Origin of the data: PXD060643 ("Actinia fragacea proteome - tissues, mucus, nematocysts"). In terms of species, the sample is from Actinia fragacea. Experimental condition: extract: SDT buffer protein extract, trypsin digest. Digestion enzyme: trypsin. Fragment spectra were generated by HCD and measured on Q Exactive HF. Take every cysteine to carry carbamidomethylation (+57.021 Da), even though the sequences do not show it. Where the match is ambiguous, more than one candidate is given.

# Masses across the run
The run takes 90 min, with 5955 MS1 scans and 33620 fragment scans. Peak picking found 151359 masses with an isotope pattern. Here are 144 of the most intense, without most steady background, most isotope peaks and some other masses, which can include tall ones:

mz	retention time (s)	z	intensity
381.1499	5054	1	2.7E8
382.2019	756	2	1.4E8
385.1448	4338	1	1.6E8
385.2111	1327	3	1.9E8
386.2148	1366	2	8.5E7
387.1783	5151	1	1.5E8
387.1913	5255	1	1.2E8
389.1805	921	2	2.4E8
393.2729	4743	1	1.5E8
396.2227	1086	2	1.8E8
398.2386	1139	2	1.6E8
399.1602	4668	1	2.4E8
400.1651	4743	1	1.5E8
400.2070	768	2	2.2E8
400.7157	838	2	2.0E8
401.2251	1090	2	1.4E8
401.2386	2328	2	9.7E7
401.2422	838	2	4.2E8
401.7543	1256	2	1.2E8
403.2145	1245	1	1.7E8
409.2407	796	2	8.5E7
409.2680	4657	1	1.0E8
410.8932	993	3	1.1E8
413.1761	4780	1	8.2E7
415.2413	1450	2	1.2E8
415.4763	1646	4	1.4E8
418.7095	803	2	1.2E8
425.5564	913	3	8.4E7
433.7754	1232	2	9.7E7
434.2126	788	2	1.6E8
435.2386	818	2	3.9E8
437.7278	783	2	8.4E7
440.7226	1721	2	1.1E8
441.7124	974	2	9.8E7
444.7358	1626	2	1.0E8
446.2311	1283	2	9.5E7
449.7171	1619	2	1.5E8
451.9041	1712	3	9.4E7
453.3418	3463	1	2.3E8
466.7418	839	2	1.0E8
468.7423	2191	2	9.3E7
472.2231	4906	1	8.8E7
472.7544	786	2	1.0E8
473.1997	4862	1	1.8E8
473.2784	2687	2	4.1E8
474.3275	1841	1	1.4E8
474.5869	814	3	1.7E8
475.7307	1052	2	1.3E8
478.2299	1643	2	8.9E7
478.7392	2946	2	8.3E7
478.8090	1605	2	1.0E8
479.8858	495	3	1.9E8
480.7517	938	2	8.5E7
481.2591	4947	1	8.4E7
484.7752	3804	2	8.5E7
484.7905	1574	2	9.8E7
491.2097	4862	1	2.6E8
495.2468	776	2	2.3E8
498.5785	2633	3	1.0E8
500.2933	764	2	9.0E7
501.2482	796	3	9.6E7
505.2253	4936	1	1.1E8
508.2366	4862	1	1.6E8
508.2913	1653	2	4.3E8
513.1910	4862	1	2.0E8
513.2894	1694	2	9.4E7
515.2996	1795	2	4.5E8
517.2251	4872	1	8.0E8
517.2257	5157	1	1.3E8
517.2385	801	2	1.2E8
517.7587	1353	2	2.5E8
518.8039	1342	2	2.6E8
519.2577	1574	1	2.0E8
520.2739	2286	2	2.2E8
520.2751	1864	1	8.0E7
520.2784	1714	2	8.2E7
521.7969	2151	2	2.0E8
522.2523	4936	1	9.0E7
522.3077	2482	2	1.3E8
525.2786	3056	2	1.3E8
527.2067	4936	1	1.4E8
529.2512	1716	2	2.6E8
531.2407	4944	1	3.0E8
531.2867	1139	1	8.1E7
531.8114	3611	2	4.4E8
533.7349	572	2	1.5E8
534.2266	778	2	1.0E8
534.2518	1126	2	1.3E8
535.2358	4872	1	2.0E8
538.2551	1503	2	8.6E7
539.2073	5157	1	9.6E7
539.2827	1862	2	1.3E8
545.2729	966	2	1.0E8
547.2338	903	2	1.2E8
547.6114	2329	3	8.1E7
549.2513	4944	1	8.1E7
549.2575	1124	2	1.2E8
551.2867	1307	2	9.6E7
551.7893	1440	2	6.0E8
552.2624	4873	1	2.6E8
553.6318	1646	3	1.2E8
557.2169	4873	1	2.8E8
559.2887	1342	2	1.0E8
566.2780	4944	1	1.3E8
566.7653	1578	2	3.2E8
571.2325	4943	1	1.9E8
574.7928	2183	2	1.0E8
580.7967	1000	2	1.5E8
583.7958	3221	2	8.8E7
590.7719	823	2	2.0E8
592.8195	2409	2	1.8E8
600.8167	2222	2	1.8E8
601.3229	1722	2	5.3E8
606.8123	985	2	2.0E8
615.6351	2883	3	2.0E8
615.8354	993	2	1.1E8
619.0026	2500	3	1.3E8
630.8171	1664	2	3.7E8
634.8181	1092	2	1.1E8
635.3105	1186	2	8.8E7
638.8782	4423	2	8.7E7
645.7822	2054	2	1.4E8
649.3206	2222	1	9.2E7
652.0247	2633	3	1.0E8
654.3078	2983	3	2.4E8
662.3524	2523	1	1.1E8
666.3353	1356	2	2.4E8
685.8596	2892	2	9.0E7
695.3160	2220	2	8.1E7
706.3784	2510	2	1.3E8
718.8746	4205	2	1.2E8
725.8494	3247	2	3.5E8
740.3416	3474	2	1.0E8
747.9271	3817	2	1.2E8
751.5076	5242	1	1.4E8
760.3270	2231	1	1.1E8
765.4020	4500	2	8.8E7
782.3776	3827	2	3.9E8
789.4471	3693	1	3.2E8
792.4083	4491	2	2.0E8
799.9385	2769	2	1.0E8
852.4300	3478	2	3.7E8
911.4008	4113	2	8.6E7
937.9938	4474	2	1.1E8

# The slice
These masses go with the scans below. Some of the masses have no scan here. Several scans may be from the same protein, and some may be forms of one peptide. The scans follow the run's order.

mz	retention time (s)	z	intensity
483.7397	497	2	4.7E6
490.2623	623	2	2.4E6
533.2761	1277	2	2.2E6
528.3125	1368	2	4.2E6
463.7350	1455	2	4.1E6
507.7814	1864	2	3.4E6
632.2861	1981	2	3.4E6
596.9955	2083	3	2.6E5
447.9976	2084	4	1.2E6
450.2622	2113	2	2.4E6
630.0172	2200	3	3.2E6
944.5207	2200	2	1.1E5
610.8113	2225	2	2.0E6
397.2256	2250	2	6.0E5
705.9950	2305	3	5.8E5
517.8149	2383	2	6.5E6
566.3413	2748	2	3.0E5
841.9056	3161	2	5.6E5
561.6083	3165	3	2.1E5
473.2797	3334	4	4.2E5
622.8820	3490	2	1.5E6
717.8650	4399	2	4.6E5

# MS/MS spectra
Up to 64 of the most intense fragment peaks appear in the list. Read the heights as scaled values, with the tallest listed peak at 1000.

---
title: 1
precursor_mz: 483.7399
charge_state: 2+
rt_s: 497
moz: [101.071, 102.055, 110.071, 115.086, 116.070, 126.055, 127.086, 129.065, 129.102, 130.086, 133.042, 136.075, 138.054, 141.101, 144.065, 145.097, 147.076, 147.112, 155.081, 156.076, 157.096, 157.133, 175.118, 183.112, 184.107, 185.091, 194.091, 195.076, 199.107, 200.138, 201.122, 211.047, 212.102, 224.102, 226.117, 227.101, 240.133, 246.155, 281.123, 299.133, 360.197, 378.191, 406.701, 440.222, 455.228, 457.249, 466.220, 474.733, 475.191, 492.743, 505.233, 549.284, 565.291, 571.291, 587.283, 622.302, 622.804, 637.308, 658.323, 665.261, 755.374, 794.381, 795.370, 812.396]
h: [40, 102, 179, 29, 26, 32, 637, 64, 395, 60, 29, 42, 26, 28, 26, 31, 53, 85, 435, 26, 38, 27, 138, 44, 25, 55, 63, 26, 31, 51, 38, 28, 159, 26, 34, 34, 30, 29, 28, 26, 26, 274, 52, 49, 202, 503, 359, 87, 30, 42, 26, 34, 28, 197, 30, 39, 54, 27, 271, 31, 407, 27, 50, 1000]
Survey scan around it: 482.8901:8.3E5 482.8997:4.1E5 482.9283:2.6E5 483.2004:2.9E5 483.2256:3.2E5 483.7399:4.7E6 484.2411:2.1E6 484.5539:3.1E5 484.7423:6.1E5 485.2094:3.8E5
Candidates, best first:
1) GPGPSNPNAR, high
Explained peaks: 127.086 (a2), 155.081 (b2), 157.096 (internal-PS-28), 175.118 (y1), 184.107 (a3), 185.091 (internal-PS), 194.091 (b3-18), 212.102 (b3), 246.155 (y2), 281.123 (internal-PSN-18), 299.133 (internal-PSN), 360.197 (y3), 378.191 (y7^2+), 406.701 (y8^2+), 440.222 (y4-17), 455.228 (y9^2+), 457.249 (y4), 474.733 (parent-18^2+), 571.291 (y5), 658.323 (y6), 755.374 (y7), 794.381 (y8-18), 795.370 (y8-17), 812.396 (y8)

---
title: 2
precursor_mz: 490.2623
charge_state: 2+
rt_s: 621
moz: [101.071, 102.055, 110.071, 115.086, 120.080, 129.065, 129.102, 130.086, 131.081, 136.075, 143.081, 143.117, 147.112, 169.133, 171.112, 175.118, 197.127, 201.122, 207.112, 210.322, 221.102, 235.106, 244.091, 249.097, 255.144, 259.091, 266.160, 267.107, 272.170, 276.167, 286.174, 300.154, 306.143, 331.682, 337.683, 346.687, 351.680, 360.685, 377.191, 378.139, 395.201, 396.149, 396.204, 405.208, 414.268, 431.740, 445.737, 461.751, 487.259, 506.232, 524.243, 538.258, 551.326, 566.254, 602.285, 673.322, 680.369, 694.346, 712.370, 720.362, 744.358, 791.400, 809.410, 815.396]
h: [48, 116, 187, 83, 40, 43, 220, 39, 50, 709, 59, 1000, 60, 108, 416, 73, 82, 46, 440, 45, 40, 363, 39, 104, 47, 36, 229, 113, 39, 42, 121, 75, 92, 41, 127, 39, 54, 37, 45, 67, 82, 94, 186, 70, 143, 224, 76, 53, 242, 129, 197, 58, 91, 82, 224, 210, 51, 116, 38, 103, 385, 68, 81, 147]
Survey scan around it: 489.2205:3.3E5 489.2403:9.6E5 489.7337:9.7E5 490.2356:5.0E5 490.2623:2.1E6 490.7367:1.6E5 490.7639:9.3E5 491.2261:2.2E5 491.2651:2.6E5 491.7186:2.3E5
Candidates, best first:
1) GLEEHKPVA, high
Explained peaks: 102.055 (imm. E), 110.071 (imm. H), 143.117 (a2), 171.112 (b2), 276.167 (y5^2+), 286.174 (y3), 300.154 (b3), 331.682 (y6-18^2+), 377.191 (internal-EHK-18), 378.139 (internal-EEH-18), 395.201 (internal-EHK), 396.149 (internal-EEH), 396.204 (b7^2+), 405.208 (y7^2+), 414.268 (y4), 445.737 (b8^2+), 461.751 (y8^2+), 524.243 (internal-EEHK), 538.258 (a5), 551.326 (y5), 566.254 (b5), 680.369 (y6), 694.346 (b6), 791.400 (b7), 809.410 (y7)

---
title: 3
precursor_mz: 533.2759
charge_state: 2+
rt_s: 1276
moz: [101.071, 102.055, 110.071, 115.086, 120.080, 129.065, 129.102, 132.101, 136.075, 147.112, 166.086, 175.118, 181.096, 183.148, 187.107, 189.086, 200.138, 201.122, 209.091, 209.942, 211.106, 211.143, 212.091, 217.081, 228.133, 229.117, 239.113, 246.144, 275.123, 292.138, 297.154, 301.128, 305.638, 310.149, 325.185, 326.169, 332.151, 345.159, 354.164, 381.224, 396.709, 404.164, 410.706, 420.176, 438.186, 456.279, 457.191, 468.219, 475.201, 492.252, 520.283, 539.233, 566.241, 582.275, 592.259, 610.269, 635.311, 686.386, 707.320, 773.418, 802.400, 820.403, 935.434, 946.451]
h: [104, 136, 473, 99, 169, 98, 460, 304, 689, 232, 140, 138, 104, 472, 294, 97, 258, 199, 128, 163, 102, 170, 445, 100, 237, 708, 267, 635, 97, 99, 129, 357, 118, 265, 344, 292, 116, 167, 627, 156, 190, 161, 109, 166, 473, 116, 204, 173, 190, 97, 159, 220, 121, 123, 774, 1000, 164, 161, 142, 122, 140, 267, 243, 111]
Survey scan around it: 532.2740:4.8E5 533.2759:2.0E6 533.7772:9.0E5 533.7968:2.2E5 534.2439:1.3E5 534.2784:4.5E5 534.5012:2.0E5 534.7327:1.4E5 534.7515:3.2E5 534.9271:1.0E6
Candidates, best first:
1) YHHTAPINL, high
Explained peaks: 110.071 (imm. H), 132.101 (y1), 136.075 (imm. Y), 183.148 (internal-PI-28), 211.143 (internal-PI), 228.133 (y2-18), 229.117 (y2-17), 239.113 (internal-HT), 246.144 (y2), 275.123 (internal-HH), 292.138 (internal-HTA-18), 301.128 (b2), 305.638 (b5^2+), 310.149 (internal-HTA), 325.185 (internal-PIN), 345.159 (b6-18^2+), 354.164 (b6^2+), 410.706 (b7^2+), 420.176 (b3-18), 438.186 (b3), 456.279 (y4), 539.233 (b4), 582.275 (a5), 592.259 (b5-18), 610.269 (b5), 707.320 (b6), 802.400 (b7-18), 820.403 (b7)

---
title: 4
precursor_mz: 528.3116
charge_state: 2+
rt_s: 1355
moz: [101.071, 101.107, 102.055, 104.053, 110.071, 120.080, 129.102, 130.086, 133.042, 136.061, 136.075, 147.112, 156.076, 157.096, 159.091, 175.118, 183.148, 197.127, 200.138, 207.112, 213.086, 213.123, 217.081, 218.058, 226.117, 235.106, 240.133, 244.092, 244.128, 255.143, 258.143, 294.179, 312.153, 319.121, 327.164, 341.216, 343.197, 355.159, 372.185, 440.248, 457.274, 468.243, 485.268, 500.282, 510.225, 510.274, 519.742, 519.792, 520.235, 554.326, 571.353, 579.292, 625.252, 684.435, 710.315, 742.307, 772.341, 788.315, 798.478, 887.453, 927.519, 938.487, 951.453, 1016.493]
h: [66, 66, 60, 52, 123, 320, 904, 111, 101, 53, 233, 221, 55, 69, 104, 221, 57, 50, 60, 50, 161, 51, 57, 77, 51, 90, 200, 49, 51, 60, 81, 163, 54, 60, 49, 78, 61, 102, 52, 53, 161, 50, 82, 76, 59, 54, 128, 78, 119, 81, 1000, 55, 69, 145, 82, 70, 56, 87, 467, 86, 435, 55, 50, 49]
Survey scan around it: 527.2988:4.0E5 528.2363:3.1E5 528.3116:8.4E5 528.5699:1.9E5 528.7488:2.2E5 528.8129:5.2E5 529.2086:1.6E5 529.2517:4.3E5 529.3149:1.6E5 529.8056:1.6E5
Candidates, best first:
1) KENIPSVLR, high
Explained peaks: 101.107 (a1), 102.055 (imm. E), 175.118 (y1), 240.133 (b2-18), 258.143 (b2), 355.159 (b3-17), 372.185 (b3), 457.274 (y4-17), 468.243 (b4-17), 485.268 (b4), 519.792 (parent-17^2+), 554.326 (y5-17), 571.353 (y5), 684.435 (y6), 798.478 (y7), 927.519 (y8)

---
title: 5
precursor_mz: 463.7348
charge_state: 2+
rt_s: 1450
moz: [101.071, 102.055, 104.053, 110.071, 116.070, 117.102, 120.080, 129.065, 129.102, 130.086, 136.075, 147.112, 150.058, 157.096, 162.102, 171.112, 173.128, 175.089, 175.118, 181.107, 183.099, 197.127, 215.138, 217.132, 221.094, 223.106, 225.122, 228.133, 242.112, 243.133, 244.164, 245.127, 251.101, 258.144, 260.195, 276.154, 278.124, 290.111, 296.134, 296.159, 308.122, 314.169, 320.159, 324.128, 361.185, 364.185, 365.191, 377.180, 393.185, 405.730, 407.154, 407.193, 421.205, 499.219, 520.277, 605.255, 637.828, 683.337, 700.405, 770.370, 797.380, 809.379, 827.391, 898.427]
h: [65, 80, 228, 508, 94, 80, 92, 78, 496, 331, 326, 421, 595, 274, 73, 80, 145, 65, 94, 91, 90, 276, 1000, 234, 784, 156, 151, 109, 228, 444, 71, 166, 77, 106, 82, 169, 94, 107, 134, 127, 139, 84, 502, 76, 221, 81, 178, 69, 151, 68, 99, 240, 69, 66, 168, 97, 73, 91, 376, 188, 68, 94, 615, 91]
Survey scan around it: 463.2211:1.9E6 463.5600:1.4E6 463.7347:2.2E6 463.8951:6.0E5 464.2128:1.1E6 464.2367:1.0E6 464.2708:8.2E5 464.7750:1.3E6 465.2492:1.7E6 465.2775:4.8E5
Candidates, best first:
1) VGSYLMEK, high
Explained peaks: 102.055 (imm. E), 104.053 (imm. M), 129.102 (a2), 130.086 (y1-17), 136.075 (imm. Y), 147.112 (y1), 157.096 (b2), 258.144 (y2-18), 276.154 (y2), 290.111 (internal-GSY-18), 308.122 (internal-GSY), 364.185 (internal-SYL), 377.180 (y6-17^2+), 407.193 (b4), 421.205 (internal-GSYL), 520.277 (b5), 683.337 (y5), 770.370 (y6), 809.379 (y7-18), 827.391 (y7)

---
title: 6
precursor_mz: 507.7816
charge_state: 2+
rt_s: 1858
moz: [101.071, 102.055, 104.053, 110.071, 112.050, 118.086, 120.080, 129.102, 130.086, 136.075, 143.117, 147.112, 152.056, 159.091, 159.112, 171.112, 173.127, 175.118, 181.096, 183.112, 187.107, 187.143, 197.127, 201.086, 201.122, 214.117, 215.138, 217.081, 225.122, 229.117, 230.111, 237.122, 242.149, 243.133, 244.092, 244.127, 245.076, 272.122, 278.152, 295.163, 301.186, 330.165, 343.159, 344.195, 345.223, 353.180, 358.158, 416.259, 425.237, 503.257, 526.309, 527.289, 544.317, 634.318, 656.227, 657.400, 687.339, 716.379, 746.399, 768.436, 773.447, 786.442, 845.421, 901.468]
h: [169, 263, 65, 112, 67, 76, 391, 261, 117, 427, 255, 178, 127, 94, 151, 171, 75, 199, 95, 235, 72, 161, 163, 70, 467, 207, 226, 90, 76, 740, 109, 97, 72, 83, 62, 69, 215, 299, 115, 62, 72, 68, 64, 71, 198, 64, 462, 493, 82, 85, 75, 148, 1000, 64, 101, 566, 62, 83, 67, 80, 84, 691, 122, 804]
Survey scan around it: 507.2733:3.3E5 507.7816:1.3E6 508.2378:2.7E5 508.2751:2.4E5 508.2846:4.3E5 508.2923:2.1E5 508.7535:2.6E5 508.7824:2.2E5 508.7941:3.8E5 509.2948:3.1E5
Candidates, best first:
1) LDEIQAGLR, high
Explained peaks: 101.071 (imm. Q), 102.055 (imm. E), 143.117 (internal-GL-28), 171.112 (internal-GL), 175.118 (y1), 201.122 (a2), 215.138 (internal-EI-28), 217.081 (internal-DE-28), 225.122 (internal-EI-18), 229.117 (b2), 242.149 (internal-IQ), 243.133 (internal-EI), 245.076 (internal-DE), 330.165 (a3), 345.223 (y3), 358.158 (b3), 416.259 (y4), 527.289 (y5-17), 544.317 (y5), 657.400 (y6), 768.436 (y7-18), 786.442 (y7), 901.468 (y8)

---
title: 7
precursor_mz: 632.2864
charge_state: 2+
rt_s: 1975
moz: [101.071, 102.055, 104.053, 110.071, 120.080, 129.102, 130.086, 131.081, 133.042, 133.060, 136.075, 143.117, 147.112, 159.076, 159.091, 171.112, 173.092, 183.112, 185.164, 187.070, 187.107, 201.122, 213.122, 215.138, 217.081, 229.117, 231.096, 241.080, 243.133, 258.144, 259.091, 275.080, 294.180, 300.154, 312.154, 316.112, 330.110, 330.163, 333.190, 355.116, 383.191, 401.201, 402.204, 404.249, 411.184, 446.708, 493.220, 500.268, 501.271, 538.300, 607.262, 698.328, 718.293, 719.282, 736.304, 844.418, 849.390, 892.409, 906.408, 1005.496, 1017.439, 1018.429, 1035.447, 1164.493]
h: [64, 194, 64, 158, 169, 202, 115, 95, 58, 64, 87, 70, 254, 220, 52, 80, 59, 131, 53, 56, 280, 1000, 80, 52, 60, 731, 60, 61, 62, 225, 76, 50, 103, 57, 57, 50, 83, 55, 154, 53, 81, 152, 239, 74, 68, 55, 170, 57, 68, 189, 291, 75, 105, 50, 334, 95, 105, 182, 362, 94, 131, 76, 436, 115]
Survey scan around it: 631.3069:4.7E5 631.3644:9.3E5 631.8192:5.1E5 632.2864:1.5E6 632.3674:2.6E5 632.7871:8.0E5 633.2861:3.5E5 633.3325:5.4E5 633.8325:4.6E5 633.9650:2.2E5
Candidates, best first:
1) VEEGLENCWK, high
Explained peaks: 102.055 (imm. E), 129.102 (y1-18), 130.086 (y1-17), 133.042 (imm. C(cam)), 143.117 (internal-GL-28), 147.112 (y1), 159.076 (internal-EG-28), 159.091 (imm. W), 171.112 (internal-GL), 187.070 (internal-EG), 201.122 (a2), 215.138 (internal-LE-28), 229.117 (b2), 231.096 (internal-EE-28), 241.080 (internal-EE-18), 243.133 (internal-LE), 259.091 (internal-EE), 275.080 (internal-NC), 300.154 (internal-EGL), 316.112 (internal-EEG), 330.163 (a3), 333.190 (y2), 493.220 (y3), 607.262 (y4), 718.293 (y5-18), 719.282 (y5-17), 736.304 (y5), 849.390 (y6), 906.408 (y7), 1017.439 (y8-18), 1018.429 (y8-17), 1035.447 (y8), 1164.493 (y9)

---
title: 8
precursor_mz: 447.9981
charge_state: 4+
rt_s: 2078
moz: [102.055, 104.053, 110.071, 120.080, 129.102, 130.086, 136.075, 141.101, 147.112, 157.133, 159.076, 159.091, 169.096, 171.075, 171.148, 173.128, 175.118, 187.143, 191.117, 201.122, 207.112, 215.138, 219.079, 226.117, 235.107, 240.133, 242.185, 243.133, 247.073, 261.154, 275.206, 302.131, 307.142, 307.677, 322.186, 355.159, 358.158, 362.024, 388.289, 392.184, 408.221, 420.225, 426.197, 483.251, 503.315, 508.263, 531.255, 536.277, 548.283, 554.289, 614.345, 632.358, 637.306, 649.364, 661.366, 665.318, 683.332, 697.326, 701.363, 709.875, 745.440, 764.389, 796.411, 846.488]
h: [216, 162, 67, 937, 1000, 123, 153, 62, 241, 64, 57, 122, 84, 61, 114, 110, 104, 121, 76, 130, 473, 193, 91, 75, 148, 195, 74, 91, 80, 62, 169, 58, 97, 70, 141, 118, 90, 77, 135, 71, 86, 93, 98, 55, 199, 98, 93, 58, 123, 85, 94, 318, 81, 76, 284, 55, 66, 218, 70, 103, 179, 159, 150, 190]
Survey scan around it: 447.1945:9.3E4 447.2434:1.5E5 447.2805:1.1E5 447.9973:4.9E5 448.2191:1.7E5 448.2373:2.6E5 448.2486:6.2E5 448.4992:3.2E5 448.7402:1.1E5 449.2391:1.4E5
Candidates, best first:
1) IEKPAGEAFTLEDIKK, high
Explained peaks: 102.055 (imm. E), 120.080 (imm. F), 129.102 (y1-18), 130.086 (y1-17), 147.112 (y1), 215.138 (a2), 226.117 (internal-PAG), 243.133 (b2), 261.154 (b5-18^2+), 275.206 (y2), 307.677 (y5-18^2+), 355.159 (internal-PAGE), 358.158 (internal-LED), 388.289 (y3), 426.197 (internal-PAGEA), 503.315 (y4), 614.345 (y5-18), 632.358 (y5), 701.363 (y13-17^2+), 709.875 (y13^2+), 745.440 (y6), 796.411 (b8), 846.488 (y7)

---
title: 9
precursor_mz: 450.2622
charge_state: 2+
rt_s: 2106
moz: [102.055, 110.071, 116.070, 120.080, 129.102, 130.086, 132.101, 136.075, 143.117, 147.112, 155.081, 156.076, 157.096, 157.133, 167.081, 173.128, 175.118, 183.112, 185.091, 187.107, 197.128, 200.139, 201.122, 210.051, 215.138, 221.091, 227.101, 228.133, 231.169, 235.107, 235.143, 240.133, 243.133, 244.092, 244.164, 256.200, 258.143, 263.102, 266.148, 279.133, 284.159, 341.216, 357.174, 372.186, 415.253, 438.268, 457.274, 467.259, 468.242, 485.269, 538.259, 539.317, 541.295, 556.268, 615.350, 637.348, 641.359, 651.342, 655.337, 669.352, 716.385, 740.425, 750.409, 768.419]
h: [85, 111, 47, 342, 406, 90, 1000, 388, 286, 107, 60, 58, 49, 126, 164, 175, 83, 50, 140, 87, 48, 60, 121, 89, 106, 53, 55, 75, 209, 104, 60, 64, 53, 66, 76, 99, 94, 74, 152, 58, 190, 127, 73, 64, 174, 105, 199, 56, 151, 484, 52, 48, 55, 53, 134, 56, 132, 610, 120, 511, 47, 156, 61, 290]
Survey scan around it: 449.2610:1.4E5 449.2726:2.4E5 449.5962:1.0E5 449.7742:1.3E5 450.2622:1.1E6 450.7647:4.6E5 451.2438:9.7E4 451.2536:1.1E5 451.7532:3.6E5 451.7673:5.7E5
Compared with scan 4, the neutral mass is about 156.10 Da lighter. Recurring here: that scan's b2, b3 and b4. Moved by the same mass: scan 4's y5 to 415.253 (y4 here).
Candidates, best first:
1) KENIPSVL, high
Explained peaks: 102.055 (imm. E), 132.101 (y1), 231.169 (y2), 240.133 (b2-18), 258.143 (b2), 266.148 (internal-PSV-18), 284.159 (internal-PSV), 357.174 (internal-ENI), 372.186 (b3), 415.253 (y4), 457.274 (a4), 467.259 (b4-18), 468.242 (b4-17), 485.269 (b4), 641.359 (a6), 651.342 (b6-18), 669.352 (b6), 740.425 (a7), 750.409 (b7-18), 768.419 (b7)

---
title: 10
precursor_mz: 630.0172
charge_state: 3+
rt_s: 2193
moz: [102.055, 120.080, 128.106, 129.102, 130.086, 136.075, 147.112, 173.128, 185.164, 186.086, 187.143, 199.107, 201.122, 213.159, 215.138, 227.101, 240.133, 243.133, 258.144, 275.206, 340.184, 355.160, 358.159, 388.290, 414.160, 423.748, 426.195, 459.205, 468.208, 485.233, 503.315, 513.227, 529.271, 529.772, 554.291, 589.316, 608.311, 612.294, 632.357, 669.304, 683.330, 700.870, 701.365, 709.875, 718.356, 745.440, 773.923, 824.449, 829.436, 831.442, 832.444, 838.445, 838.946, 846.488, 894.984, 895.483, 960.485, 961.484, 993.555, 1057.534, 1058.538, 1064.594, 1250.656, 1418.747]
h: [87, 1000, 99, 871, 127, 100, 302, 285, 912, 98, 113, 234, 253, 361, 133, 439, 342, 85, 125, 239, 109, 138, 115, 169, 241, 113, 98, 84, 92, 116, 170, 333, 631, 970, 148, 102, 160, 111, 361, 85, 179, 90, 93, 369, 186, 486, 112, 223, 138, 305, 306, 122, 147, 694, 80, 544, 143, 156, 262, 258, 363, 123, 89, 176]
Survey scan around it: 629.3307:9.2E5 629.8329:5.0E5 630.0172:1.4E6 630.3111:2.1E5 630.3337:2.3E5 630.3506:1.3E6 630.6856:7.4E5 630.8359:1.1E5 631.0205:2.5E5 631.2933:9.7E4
Relative to scan 8, this peptide measures about 99.07 Da heavier. Shared peaks include that scan's y1, y2, y3, y4, y5, y6, y7 and y13^2+. Shifted by that mass: scan 8's b8 to 895.483 (b9 here).
Candidates, best first:
1) VIEKPAGEAFTLEDIKK, high
Explained peaks: 102.055 (imm. E), 120.080 (imm. F), 129.102 (y1-18), 130.086 (y1-17), 147.112 (y1), 185.164 (a2), 187.143 (internal-TL-28), 213.159 (b2), 215.138 (internal-TL), 240.133 (internal-EK-18), 243.133 (internal-IE), 258.144 (internal-EK), 275.206 (y2), 355.160 (internal-PAGE), 358.159 (internal-LED), 388.290 (y3), 423.748 (y7^2+), 426.195 (internal-PAGEA), 459.205 (internal-TLED), 503.315 (y4), 632.357 (y5), 700.870 (y13-18^2+), 701.365 (y13-17^2+), 709.875 (y13^2+), 745.440 (y6), 773.923 (y14^2+), 824.449 (b8), 829.436 (y15-18^2+), 838.445 (y15^2+), 838.946 (y15^2+ isotope), 846.488 (y7), 894.984 (y16^2+), 895.483 (b9), 993.555 (y8), 1064.594 (y9), 1250.656 (y11), 1418.747 (y13)

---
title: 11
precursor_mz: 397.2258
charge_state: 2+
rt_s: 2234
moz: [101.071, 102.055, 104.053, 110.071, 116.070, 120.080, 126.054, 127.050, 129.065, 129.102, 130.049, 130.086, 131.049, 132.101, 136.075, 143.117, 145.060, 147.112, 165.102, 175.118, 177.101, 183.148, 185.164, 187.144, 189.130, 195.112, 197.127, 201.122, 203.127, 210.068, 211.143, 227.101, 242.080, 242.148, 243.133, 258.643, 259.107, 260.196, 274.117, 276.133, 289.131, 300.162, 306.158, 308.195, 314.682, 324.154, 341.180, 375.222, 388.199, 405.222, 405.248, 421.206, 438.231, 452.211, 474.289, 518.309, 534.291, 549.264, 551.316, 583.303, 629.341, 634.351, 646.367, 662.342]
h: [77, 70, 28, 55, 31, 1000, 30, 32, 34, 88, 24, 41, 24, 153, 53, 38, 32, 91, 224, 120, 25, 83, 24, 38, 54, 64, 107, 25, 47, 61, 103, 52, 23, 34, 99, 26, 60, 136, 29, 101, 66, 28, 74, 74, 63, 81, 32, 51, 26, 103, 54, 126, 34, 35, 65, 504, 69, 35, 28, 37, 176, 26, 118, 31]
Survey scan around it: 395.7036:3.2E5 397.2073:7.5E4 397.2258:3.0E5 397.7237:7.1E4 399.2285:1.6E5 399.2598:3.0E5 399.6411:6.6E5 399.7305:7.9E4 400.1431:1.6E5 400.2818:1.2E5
Candidates, best first:
1) IPPPEQL, low
Explained peaks: 101.071 (imm. Q), 102.055 (imm. E), 132.101 (y1), 183.148 (a2), 211.143 (b2), 242.148 (y2-18), 243.133 (y2-17), 308.195 (b3), 405.248 (b4), 534.291 (b5), 583.303 (y5), 634.351 (a6), 662.342 (b6)

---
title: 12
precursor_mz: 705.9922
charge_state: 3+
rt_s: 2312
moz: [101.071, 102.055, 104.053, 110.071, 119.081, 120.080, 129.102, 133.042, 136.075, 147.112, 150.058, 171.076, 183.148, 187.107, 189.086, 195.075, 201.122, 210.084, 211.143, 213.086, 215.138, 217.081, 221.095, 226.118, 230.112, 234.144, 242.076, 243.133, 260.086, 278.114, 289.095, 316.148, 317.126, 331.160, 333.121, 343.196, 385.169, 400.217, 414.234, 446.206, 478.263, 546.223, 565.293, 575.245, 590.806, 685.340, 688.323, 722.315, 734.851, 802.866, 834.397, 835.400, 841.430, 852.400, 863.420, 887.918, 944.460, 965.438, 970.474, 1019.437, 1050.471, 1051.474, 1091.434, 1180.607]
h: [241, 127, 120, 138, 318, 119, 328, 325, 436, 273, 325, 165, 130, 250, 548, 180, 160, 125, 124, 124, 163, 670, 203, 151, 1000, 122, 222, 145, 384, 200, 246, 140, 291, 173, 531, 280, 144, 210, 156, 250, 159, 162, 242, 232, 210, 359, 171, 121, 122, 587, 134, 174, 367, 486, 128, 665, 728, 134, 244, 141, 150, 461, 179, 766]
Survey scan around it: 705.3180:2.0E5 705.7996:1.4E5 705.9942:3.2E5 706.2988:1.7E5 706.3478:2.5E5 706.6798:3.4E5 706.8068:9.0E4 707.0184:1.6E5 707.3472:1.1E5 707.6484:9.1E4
Candidates, best first:
1) SESSTGVCQPLEGVGALCHK, fairly high
Explained peaks: 101.071 (imm. Q), 102.055 (imm. E), 110.071 (imm. H), 129.102 (y1-18), 133.042 (imm. C(cam)), 147.112 (y1), 189.086 (a2), 217.081 (b2), 317.126 (internal-GVC), 590.806 (y11^2+), 685.340 (y6), 734.851 (y13^2+), 841.430 (y8), 863.420 (y16^2+), 970.474 (y9), 1180.607 (y11)

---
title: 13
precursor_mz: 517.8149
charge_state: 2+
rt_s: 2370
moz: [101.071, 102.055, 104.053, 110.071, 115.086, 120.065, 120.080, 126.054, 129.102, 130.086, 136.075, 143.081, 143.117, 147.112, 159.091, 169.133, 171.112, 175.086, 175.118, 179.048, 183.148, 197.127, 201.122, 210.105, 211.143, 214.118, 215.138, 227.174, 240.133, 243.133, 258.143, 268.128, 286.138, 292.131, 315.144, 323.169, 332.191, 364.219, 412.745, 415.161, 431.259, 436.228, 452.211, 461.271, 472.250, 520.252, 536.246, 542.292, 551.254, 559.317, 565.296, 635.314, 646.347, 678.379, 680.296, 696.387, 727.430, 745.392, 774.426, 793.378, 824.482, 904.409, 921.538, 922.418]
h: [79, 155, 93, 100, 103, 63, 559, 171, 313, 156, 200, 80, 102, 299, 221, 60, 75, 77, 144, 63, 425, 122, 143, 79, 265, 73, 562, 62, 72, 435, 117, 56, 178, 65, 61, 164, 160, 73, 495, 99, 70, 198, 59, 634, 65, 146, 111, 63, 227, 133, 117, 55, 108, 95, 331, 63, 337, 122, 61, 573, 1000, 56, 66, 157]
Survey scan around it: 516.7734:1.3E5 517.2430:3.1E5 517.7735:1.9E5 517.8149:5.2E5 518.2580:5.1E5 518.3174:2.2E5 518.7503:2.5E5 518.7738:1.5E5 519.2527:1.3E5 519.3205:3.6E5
Candidates, best first:
1) IPPPEQLLK, fairly high
Explained peaks: 101.071 (imm. Q), 102.055 (imm. E), 129.102 (y1-18), 130.086 (y1-17), 147.112 (y1), 183.148 (a2), 211.143 (b2), 364.219 (y6^2+), 412.745 (y7^2+), 452.211 (internal-PPEQ), 461.271 (y8^2+), 565.296 (internal-PPEQL), 678.379 (internal-PPEQLL), 727.430 (y6), 824.482 (y7), 921.538 (y8)

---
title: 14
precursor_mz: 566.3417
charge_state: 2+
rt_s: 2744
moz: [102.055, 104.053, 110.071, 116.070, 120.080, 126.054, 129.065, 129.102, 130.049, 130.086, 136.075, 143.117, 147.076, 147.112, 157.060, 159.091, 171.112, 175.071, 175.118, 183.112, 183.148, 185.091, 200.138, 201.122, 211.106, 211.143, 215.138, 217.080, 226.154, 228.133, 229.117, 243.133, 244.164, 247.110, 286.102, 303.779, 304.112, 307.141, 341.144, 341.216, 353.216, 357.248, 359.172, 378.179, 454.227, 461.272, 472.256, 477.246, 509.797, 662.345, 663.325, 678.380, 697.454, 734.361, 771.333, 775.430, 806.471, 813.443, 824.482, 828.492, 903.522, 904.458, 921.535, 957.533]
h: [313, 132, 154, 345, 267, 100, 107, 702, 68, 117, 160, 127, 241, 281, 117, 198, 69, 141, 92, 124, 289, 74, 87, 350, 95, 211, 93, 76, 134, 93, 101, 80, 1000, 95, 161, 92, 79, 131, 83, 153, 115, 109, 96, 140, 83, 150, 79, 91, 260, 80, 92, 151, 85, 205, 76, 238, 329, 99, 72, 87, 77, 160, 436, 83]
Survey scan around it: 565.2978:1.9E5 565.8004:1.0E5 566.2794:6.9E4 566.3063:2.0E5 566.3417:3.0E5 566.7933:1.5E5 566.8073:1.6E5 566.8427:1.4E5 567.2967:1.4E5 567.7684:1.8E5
Compared with scan 13, the neutral mass is about 97.05 Da heavier. The peaks in common include that scan's b2. Moved by the same mass, divided by the ion's charge: scan 13's y1 to 244.164 (y2 here), y6 to 824.482 (y7 here), y7 to 921.535 (y8 here), y7^2+ to 461.272 (y8^2+ here), y8^2+ to 509.797 (y9^2+ here).
Candidates, best first:
1) IPPPEQLLKP, high
Explained peaks: 102.055 (imm. E), 116.070 (y1), 183.148 (a2), 211.143 (b2), 226.154 (y2-18), 244.164 (y2), 357.248 (y3), 461.272 (y8^2+), 509.797 (y9^2+), 662.345 (b6), 678.380 (internal-PPEQLL), 775.430 (b7), 806.471 (y7-18), 824.482 (y7), 903.522 (y8-18), 921.535 (y8)

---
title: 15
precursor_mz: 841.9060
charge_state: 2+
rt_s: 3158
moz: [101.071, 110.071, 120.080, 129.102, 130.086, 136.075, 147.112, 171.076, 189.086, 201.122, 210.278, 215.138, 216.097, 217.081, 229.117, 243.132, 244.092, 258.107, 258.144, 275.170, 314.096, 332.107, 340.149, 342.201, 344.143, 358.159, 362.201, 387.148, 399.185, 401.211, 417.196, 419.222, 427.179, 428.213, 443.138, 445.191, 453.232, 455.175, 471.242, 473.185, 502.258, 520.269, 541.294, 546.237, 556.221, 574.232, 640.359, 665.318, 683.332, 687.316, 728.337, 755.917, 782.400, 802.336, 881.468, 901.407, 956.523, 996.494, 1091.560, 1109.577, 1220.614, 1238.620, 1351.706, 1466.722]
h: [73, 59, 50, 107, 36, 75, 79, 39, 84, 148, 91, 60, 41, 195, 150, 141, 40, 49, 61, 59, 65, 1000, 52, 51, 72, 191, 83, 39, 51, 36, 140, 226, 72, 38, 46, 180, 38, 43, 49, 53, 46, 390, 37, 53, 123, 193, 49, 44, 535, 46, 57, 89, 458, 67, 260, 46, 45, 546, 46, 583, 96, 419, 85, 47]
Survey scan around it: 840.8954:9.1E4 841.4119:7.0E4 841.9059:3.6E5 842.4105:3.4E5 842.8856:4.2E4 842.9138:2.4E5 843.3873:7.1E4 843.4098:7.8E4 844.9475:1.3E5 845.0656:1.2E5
Candidates, best first:
1) TDDLELDVVYTGSQK, high
Explained peaks: 101.071 (imm. Q), 129.102 (y1-18), 130.086 (y1-17), 136.075 (imm. Y), 147.112 (y1), 189.086 (a2), 201.122 (internal-DL-28), 215.138 (internal-LE-28), 216.097 (internal-SQ), 217.081 (b2), 229.117 (internal-DL), 243.132 (internal-LE), 258.144 (y2-17), 275.170 (y2), 314.096 (b3-18), 332.107 (b3), 340.149 (internal-DLE-18), 344.143 (internal-DDL), 358.159 (internal-DLE), 362.201 (y3), 401.211 (y4-18), 417.196 (a4), 419.222 (y4), 427.179 (b4-18), 445.191 (b4), 471.242 (internal-DLEL), 473.185 (internal-DDLE), 502.258 (y5-18), 520.269 (y5), 546.237 (a5), 556.221 (b5-18), 574.232 (b5), 665.318 (y6-18), 683.332 (y6), 687.316 (b6), 782.400 (y7), 802.336 (b7), 881.468 (y8), 901.407 (b8), 996.494 (y9), 1091.560 (y10-18), 1109.577 (y10), 1220.614 (y11-18), 1238.620 (y11), 1351.706 (y12), 1466.722 (y13)

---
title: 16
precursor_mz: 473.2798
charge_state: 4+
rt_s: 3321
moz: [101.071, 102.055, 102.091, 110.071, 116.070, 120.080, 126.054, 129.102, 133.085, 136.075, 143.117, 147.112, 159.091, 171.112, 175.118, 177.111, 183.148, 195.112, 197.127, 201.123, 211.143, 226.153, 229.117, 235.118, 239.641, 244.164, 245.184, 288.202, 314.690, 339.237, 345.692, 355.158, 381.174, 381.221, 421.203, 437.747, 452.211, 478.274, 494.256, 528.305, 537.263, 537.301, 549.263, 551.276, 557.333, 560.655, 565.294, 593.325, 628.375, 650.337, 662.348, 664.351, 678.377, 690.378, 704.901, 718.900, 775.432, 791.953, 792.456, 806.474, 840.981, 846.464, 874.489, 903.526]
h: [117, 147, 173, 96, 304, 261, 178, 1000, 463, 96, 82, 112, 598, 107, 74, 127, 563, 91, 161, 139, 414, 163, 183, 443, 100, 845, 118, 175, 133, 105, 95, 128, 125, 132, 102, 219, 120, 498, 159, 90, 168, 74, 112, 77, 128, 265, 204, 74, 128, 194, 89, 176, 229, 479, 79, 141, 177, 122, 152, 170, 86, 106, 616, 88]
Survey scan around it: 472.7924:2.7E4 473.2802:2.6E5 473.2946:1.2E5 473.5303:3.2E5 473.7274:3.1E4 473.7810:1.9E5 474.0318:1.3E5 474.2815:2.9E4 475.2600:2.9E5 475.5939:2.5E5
Relative to scan 14, this peptide measures about 758.42 Da heavier. Recurring here: that scan's b2, b6 and b7. Shifted by that mass: scan 14's y1 to 874.489 (y7 here).
Candidates, best first:
1) IPPPEQLLKPLWPHPK, high
Explained peaks: 101.071 (imm. Q), 102.055 (imm. E), 110.071 (imm. H), 129.102 (y1-18), 147.112 (y1), 159.091 (imm. W), 183.148 (a2), 211.143 (b2), 226.153 (y2-18), 239.641 (y4^2+), 244.164 (y2), 339.237 (internal-LKP), 355.158 (internal-PEQ), 381.221 (y3), 421.203 (internal-PPPE), 437.747 (y7^2+), 452.211 (internal-PPEQ), 478.274 (y4), 528.305 (y13^3+), 549.263 (internal-PPPEQ), 557.333 (b10^2+), 560.655 (y14^3+), 565.294 (internal-PPEQL), 662.348 (b6), 664.351 (y5), 678.377 (internal-PPEQLL), 775.432 (b7), 791.953 (y13^2+), 792.456 (y13^2+ isotope), 874.489 (y7)

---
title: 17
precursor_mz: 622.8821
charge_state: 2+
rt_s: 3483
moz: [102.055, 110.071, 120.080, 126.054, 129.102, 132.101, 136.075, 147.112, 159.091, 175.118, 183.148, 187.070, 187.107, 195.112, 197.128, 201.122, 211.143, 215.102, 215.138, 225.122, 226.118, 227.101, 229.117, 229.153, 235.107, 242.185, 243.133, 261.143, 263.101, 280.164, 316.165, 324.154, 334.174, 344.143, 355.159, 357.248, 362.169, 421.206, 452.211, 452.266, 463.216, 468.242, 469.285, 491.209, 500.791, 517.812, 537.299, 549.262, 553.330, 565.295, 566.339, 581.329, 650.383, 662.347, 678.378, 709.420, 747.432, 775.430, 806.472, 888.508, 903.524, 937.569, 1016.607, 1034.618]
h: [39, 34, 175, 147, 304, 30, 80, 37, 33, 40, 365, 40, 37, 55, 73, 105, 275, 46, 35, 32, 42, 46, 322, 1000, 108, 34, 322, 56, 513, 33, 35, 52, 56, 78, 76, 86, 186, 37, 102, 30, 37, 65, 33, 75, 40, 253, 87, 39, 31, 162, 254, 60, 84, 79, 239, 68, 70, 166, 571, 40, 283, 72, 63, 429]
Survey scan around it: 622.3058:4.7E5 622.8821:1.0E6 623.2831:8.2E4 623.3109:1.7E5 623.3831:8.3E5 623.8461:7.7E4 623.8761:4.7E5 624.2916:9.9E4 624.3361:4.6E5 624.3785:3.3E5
Compared with scan 14, this peptide measures about 113.08 Da heavier. Recurring here: scan 14's b2, b6 and b7. Moved by the same mass, divided by the ion's charge: scan 14's y1 to 229.153 (y2 here), y2 to 357.248 (y3 here), y7 to 937.569 (y8 here), y8 to 1034.618 (y9 here), y8^2+ to 517.812 (y9^2+ here).
Candidates, best first:
1) IPPPEQLLKPL, high
Explained peaks: 102.055 (imm. E), 132.101 (y1), 183.148 (a2), 211.143 (b2), 229.153 (y2), 324.154 (internal-PPE), 355.159 (internal-PEQ), 357.248 (y3), 421.206 (internal-PPPE), 452.211 (internal-PPEQ), 468.242 (internal-PEQL), 469.285 (y8^2+), 517.812 (y9^2+), 549.262 (internal-PPPEQ), 565.295 (internal-PPEQL), 566.339 (y10^2+), 581.329 (internal-PEQLL), 662.347 (b6), 678.378 (internal-PPEQLL), 709.420 (internal-PEQLLK), 747.432 (a7), 775.430 (b7), 888.508 (b8), 937.569 (y8), 1016.607 (b9), 1034.618 (y9)

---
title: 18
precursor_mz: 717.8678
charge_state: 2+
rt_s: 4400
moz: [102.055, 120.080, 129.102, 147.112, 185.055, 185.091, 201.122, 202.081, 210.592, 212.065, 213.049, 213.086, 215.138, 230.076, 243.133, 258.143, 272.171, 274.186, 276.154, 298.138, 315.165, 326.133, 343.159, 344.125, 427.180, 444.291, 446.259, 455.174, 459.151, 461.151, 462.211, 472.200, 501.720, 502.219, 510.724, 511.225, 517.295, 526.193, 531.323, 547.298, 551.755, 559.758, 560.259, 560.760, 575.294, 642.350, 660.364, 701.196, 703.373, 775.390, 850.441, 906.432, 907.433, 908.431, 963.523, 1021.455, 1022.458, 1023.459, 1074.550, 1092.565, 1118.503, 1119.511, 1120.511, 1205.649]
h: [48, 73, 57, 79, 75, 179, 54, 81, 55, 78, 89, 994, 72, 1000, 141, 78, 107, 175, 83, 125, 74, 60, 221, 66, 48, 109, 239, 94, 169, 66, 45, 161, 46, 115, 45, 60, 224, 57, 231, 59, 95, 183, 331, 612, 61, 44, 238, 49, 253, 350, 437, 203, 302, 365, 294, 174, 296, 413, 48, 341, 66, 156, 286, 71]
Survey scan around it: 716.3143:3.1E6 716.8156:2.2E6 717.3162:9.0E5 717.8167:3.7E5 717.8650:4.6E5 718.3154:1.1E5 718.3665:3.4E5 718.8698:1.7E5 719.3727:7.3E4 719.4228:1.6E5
Candidates, best first:
1) DNIEIFWAGIEK, high
Explained peaks: 102.055 (imm. E), 120.080 (imm. F), 129.102 (y1-18), 147.112 (y1), 202.081 (a2), 212.065 (b2-18), 213.049 (b2-17), 230.076 (b2), 258.143 (y2-18), 276.154 (y2), 315.165 (a3), 326.133 (b3-17), 343.159 (b3), 446.259 (y4), 455.174 (b4-17), 462.211 (internal-FWAG), 472.200 (b4), 517.295 (y5), 703.373 (y6), 850.441 (y7), 963.523 (y8), 1074.550 (y9-18), 1092.565 (y9), 1205.649 (y10)

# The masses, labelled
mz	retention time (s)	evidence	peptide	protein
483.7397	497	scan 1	GPGPSNPNAR	Alanine--glyoxylate aminotransferase (A0A6P8ICF4)
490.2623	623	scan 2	GLEEHKPVA	Alanine--glyoxylate aminotransferase (A0A6P8ICF4)
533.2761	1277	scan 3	YHHTAPINL	Alanine--glyoxylate aminotransferase (A0A6P8ICF4)
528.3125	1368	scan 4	KENIPSVLR	Alanine--glyoxylate aminotransferase (A0A6P8ICF4)
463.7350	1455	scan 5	VGSYLMEK	Alanine--glyoxylate aminotransferase (A0A6P8ICF4)
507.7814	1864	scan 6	LDEIQAGLR	Alanine--glyoxylate aminotransferase (A0A6P8ICF4)
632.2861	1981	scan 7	VEEGLENCWK	Alanine--glyoxylate aminotransferase (A0A6P8ICF4)
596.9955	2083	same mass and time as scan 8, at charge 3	IEKPAGEAFTLEDIKK	Alanine--glyoxylate aminotransferase (A0A6P8ICF4)
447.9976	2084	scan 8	IEKPAGEAFTLEDIKK	Alanine--glyoxylate aminotransferase (A0A6P8ICF4)
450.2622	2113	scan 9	KENIPSVL	Alanine--glyoxylate aminotransferase (A0A6P8ICF4)
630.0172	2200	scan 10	VIEKPAGEAFTLEDIKK	Alanine--glyoxylate aminotransferase (A0A6P8ICF4)
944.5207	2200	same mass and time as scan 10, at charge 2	VIEKPAGEAFTLEDIKK	Alanine--glyoxylate aminotransferase (A0A6P8ICF4)
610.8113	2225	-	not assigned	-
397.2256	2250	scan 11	IPPPEQL (uncertain)	Alanine--glyoxylate aminotransferase (A0A6P8ICF4), if the peptide is right
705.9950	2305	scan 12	SESSTGVCQPLEGVGALCHK	Alanine--glyoxylate aminotransferase (A0A6P8ICF4)
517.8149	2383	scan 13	IPPPEQLLK	Alanine--glyoxylate aminotransferase (A0A6P8ICF4)
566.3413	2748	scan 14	IPPPEQLLKP	Alanine--glyoxylate aminotransferase (A0A6P8ICF4)
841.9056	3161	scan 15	TDDLELDVVYTGSQK	Alanine--glyoxylate aminotransferase (A0A6P8ICF4)
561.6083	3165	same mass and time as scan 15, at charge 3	TDDLELDVVYTGSQK	Alanine--glyoxylate aminotransferase (A0A6P8ICF4)
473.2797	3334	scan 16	IPPPEQLLKPLWPHPK	Alanine--glyoxylate aminotransferase (A0A6P8ICF4)
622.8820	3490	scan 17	IPPPEQLLKPL	Alanine--glyoxylate aminotransferase (A0A6P8ICF4)
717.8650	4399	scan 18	DNIEIFWAGIEK	Alanine--glyoxylate aminotransferase (A0A6P8ICF4)

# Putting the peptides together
- Scans 1, 2, 3, 4, 5, 6, 7, 8, 9, 10, 12, 13, 14, 15, 16, 17 and 18: 17 peptides of Alanine--glyoxylate aminotransferase (LOC116300507, A0A6P8ICF4, Actinia tenebrosa). These scans cover residues 12-27, 31-40, 61-69, 129-154, 160-179, 199-213, 264-272, 284-293, 297-308, 340-347 and 375-383 of its 396 residues. Scan 11 may belong here too.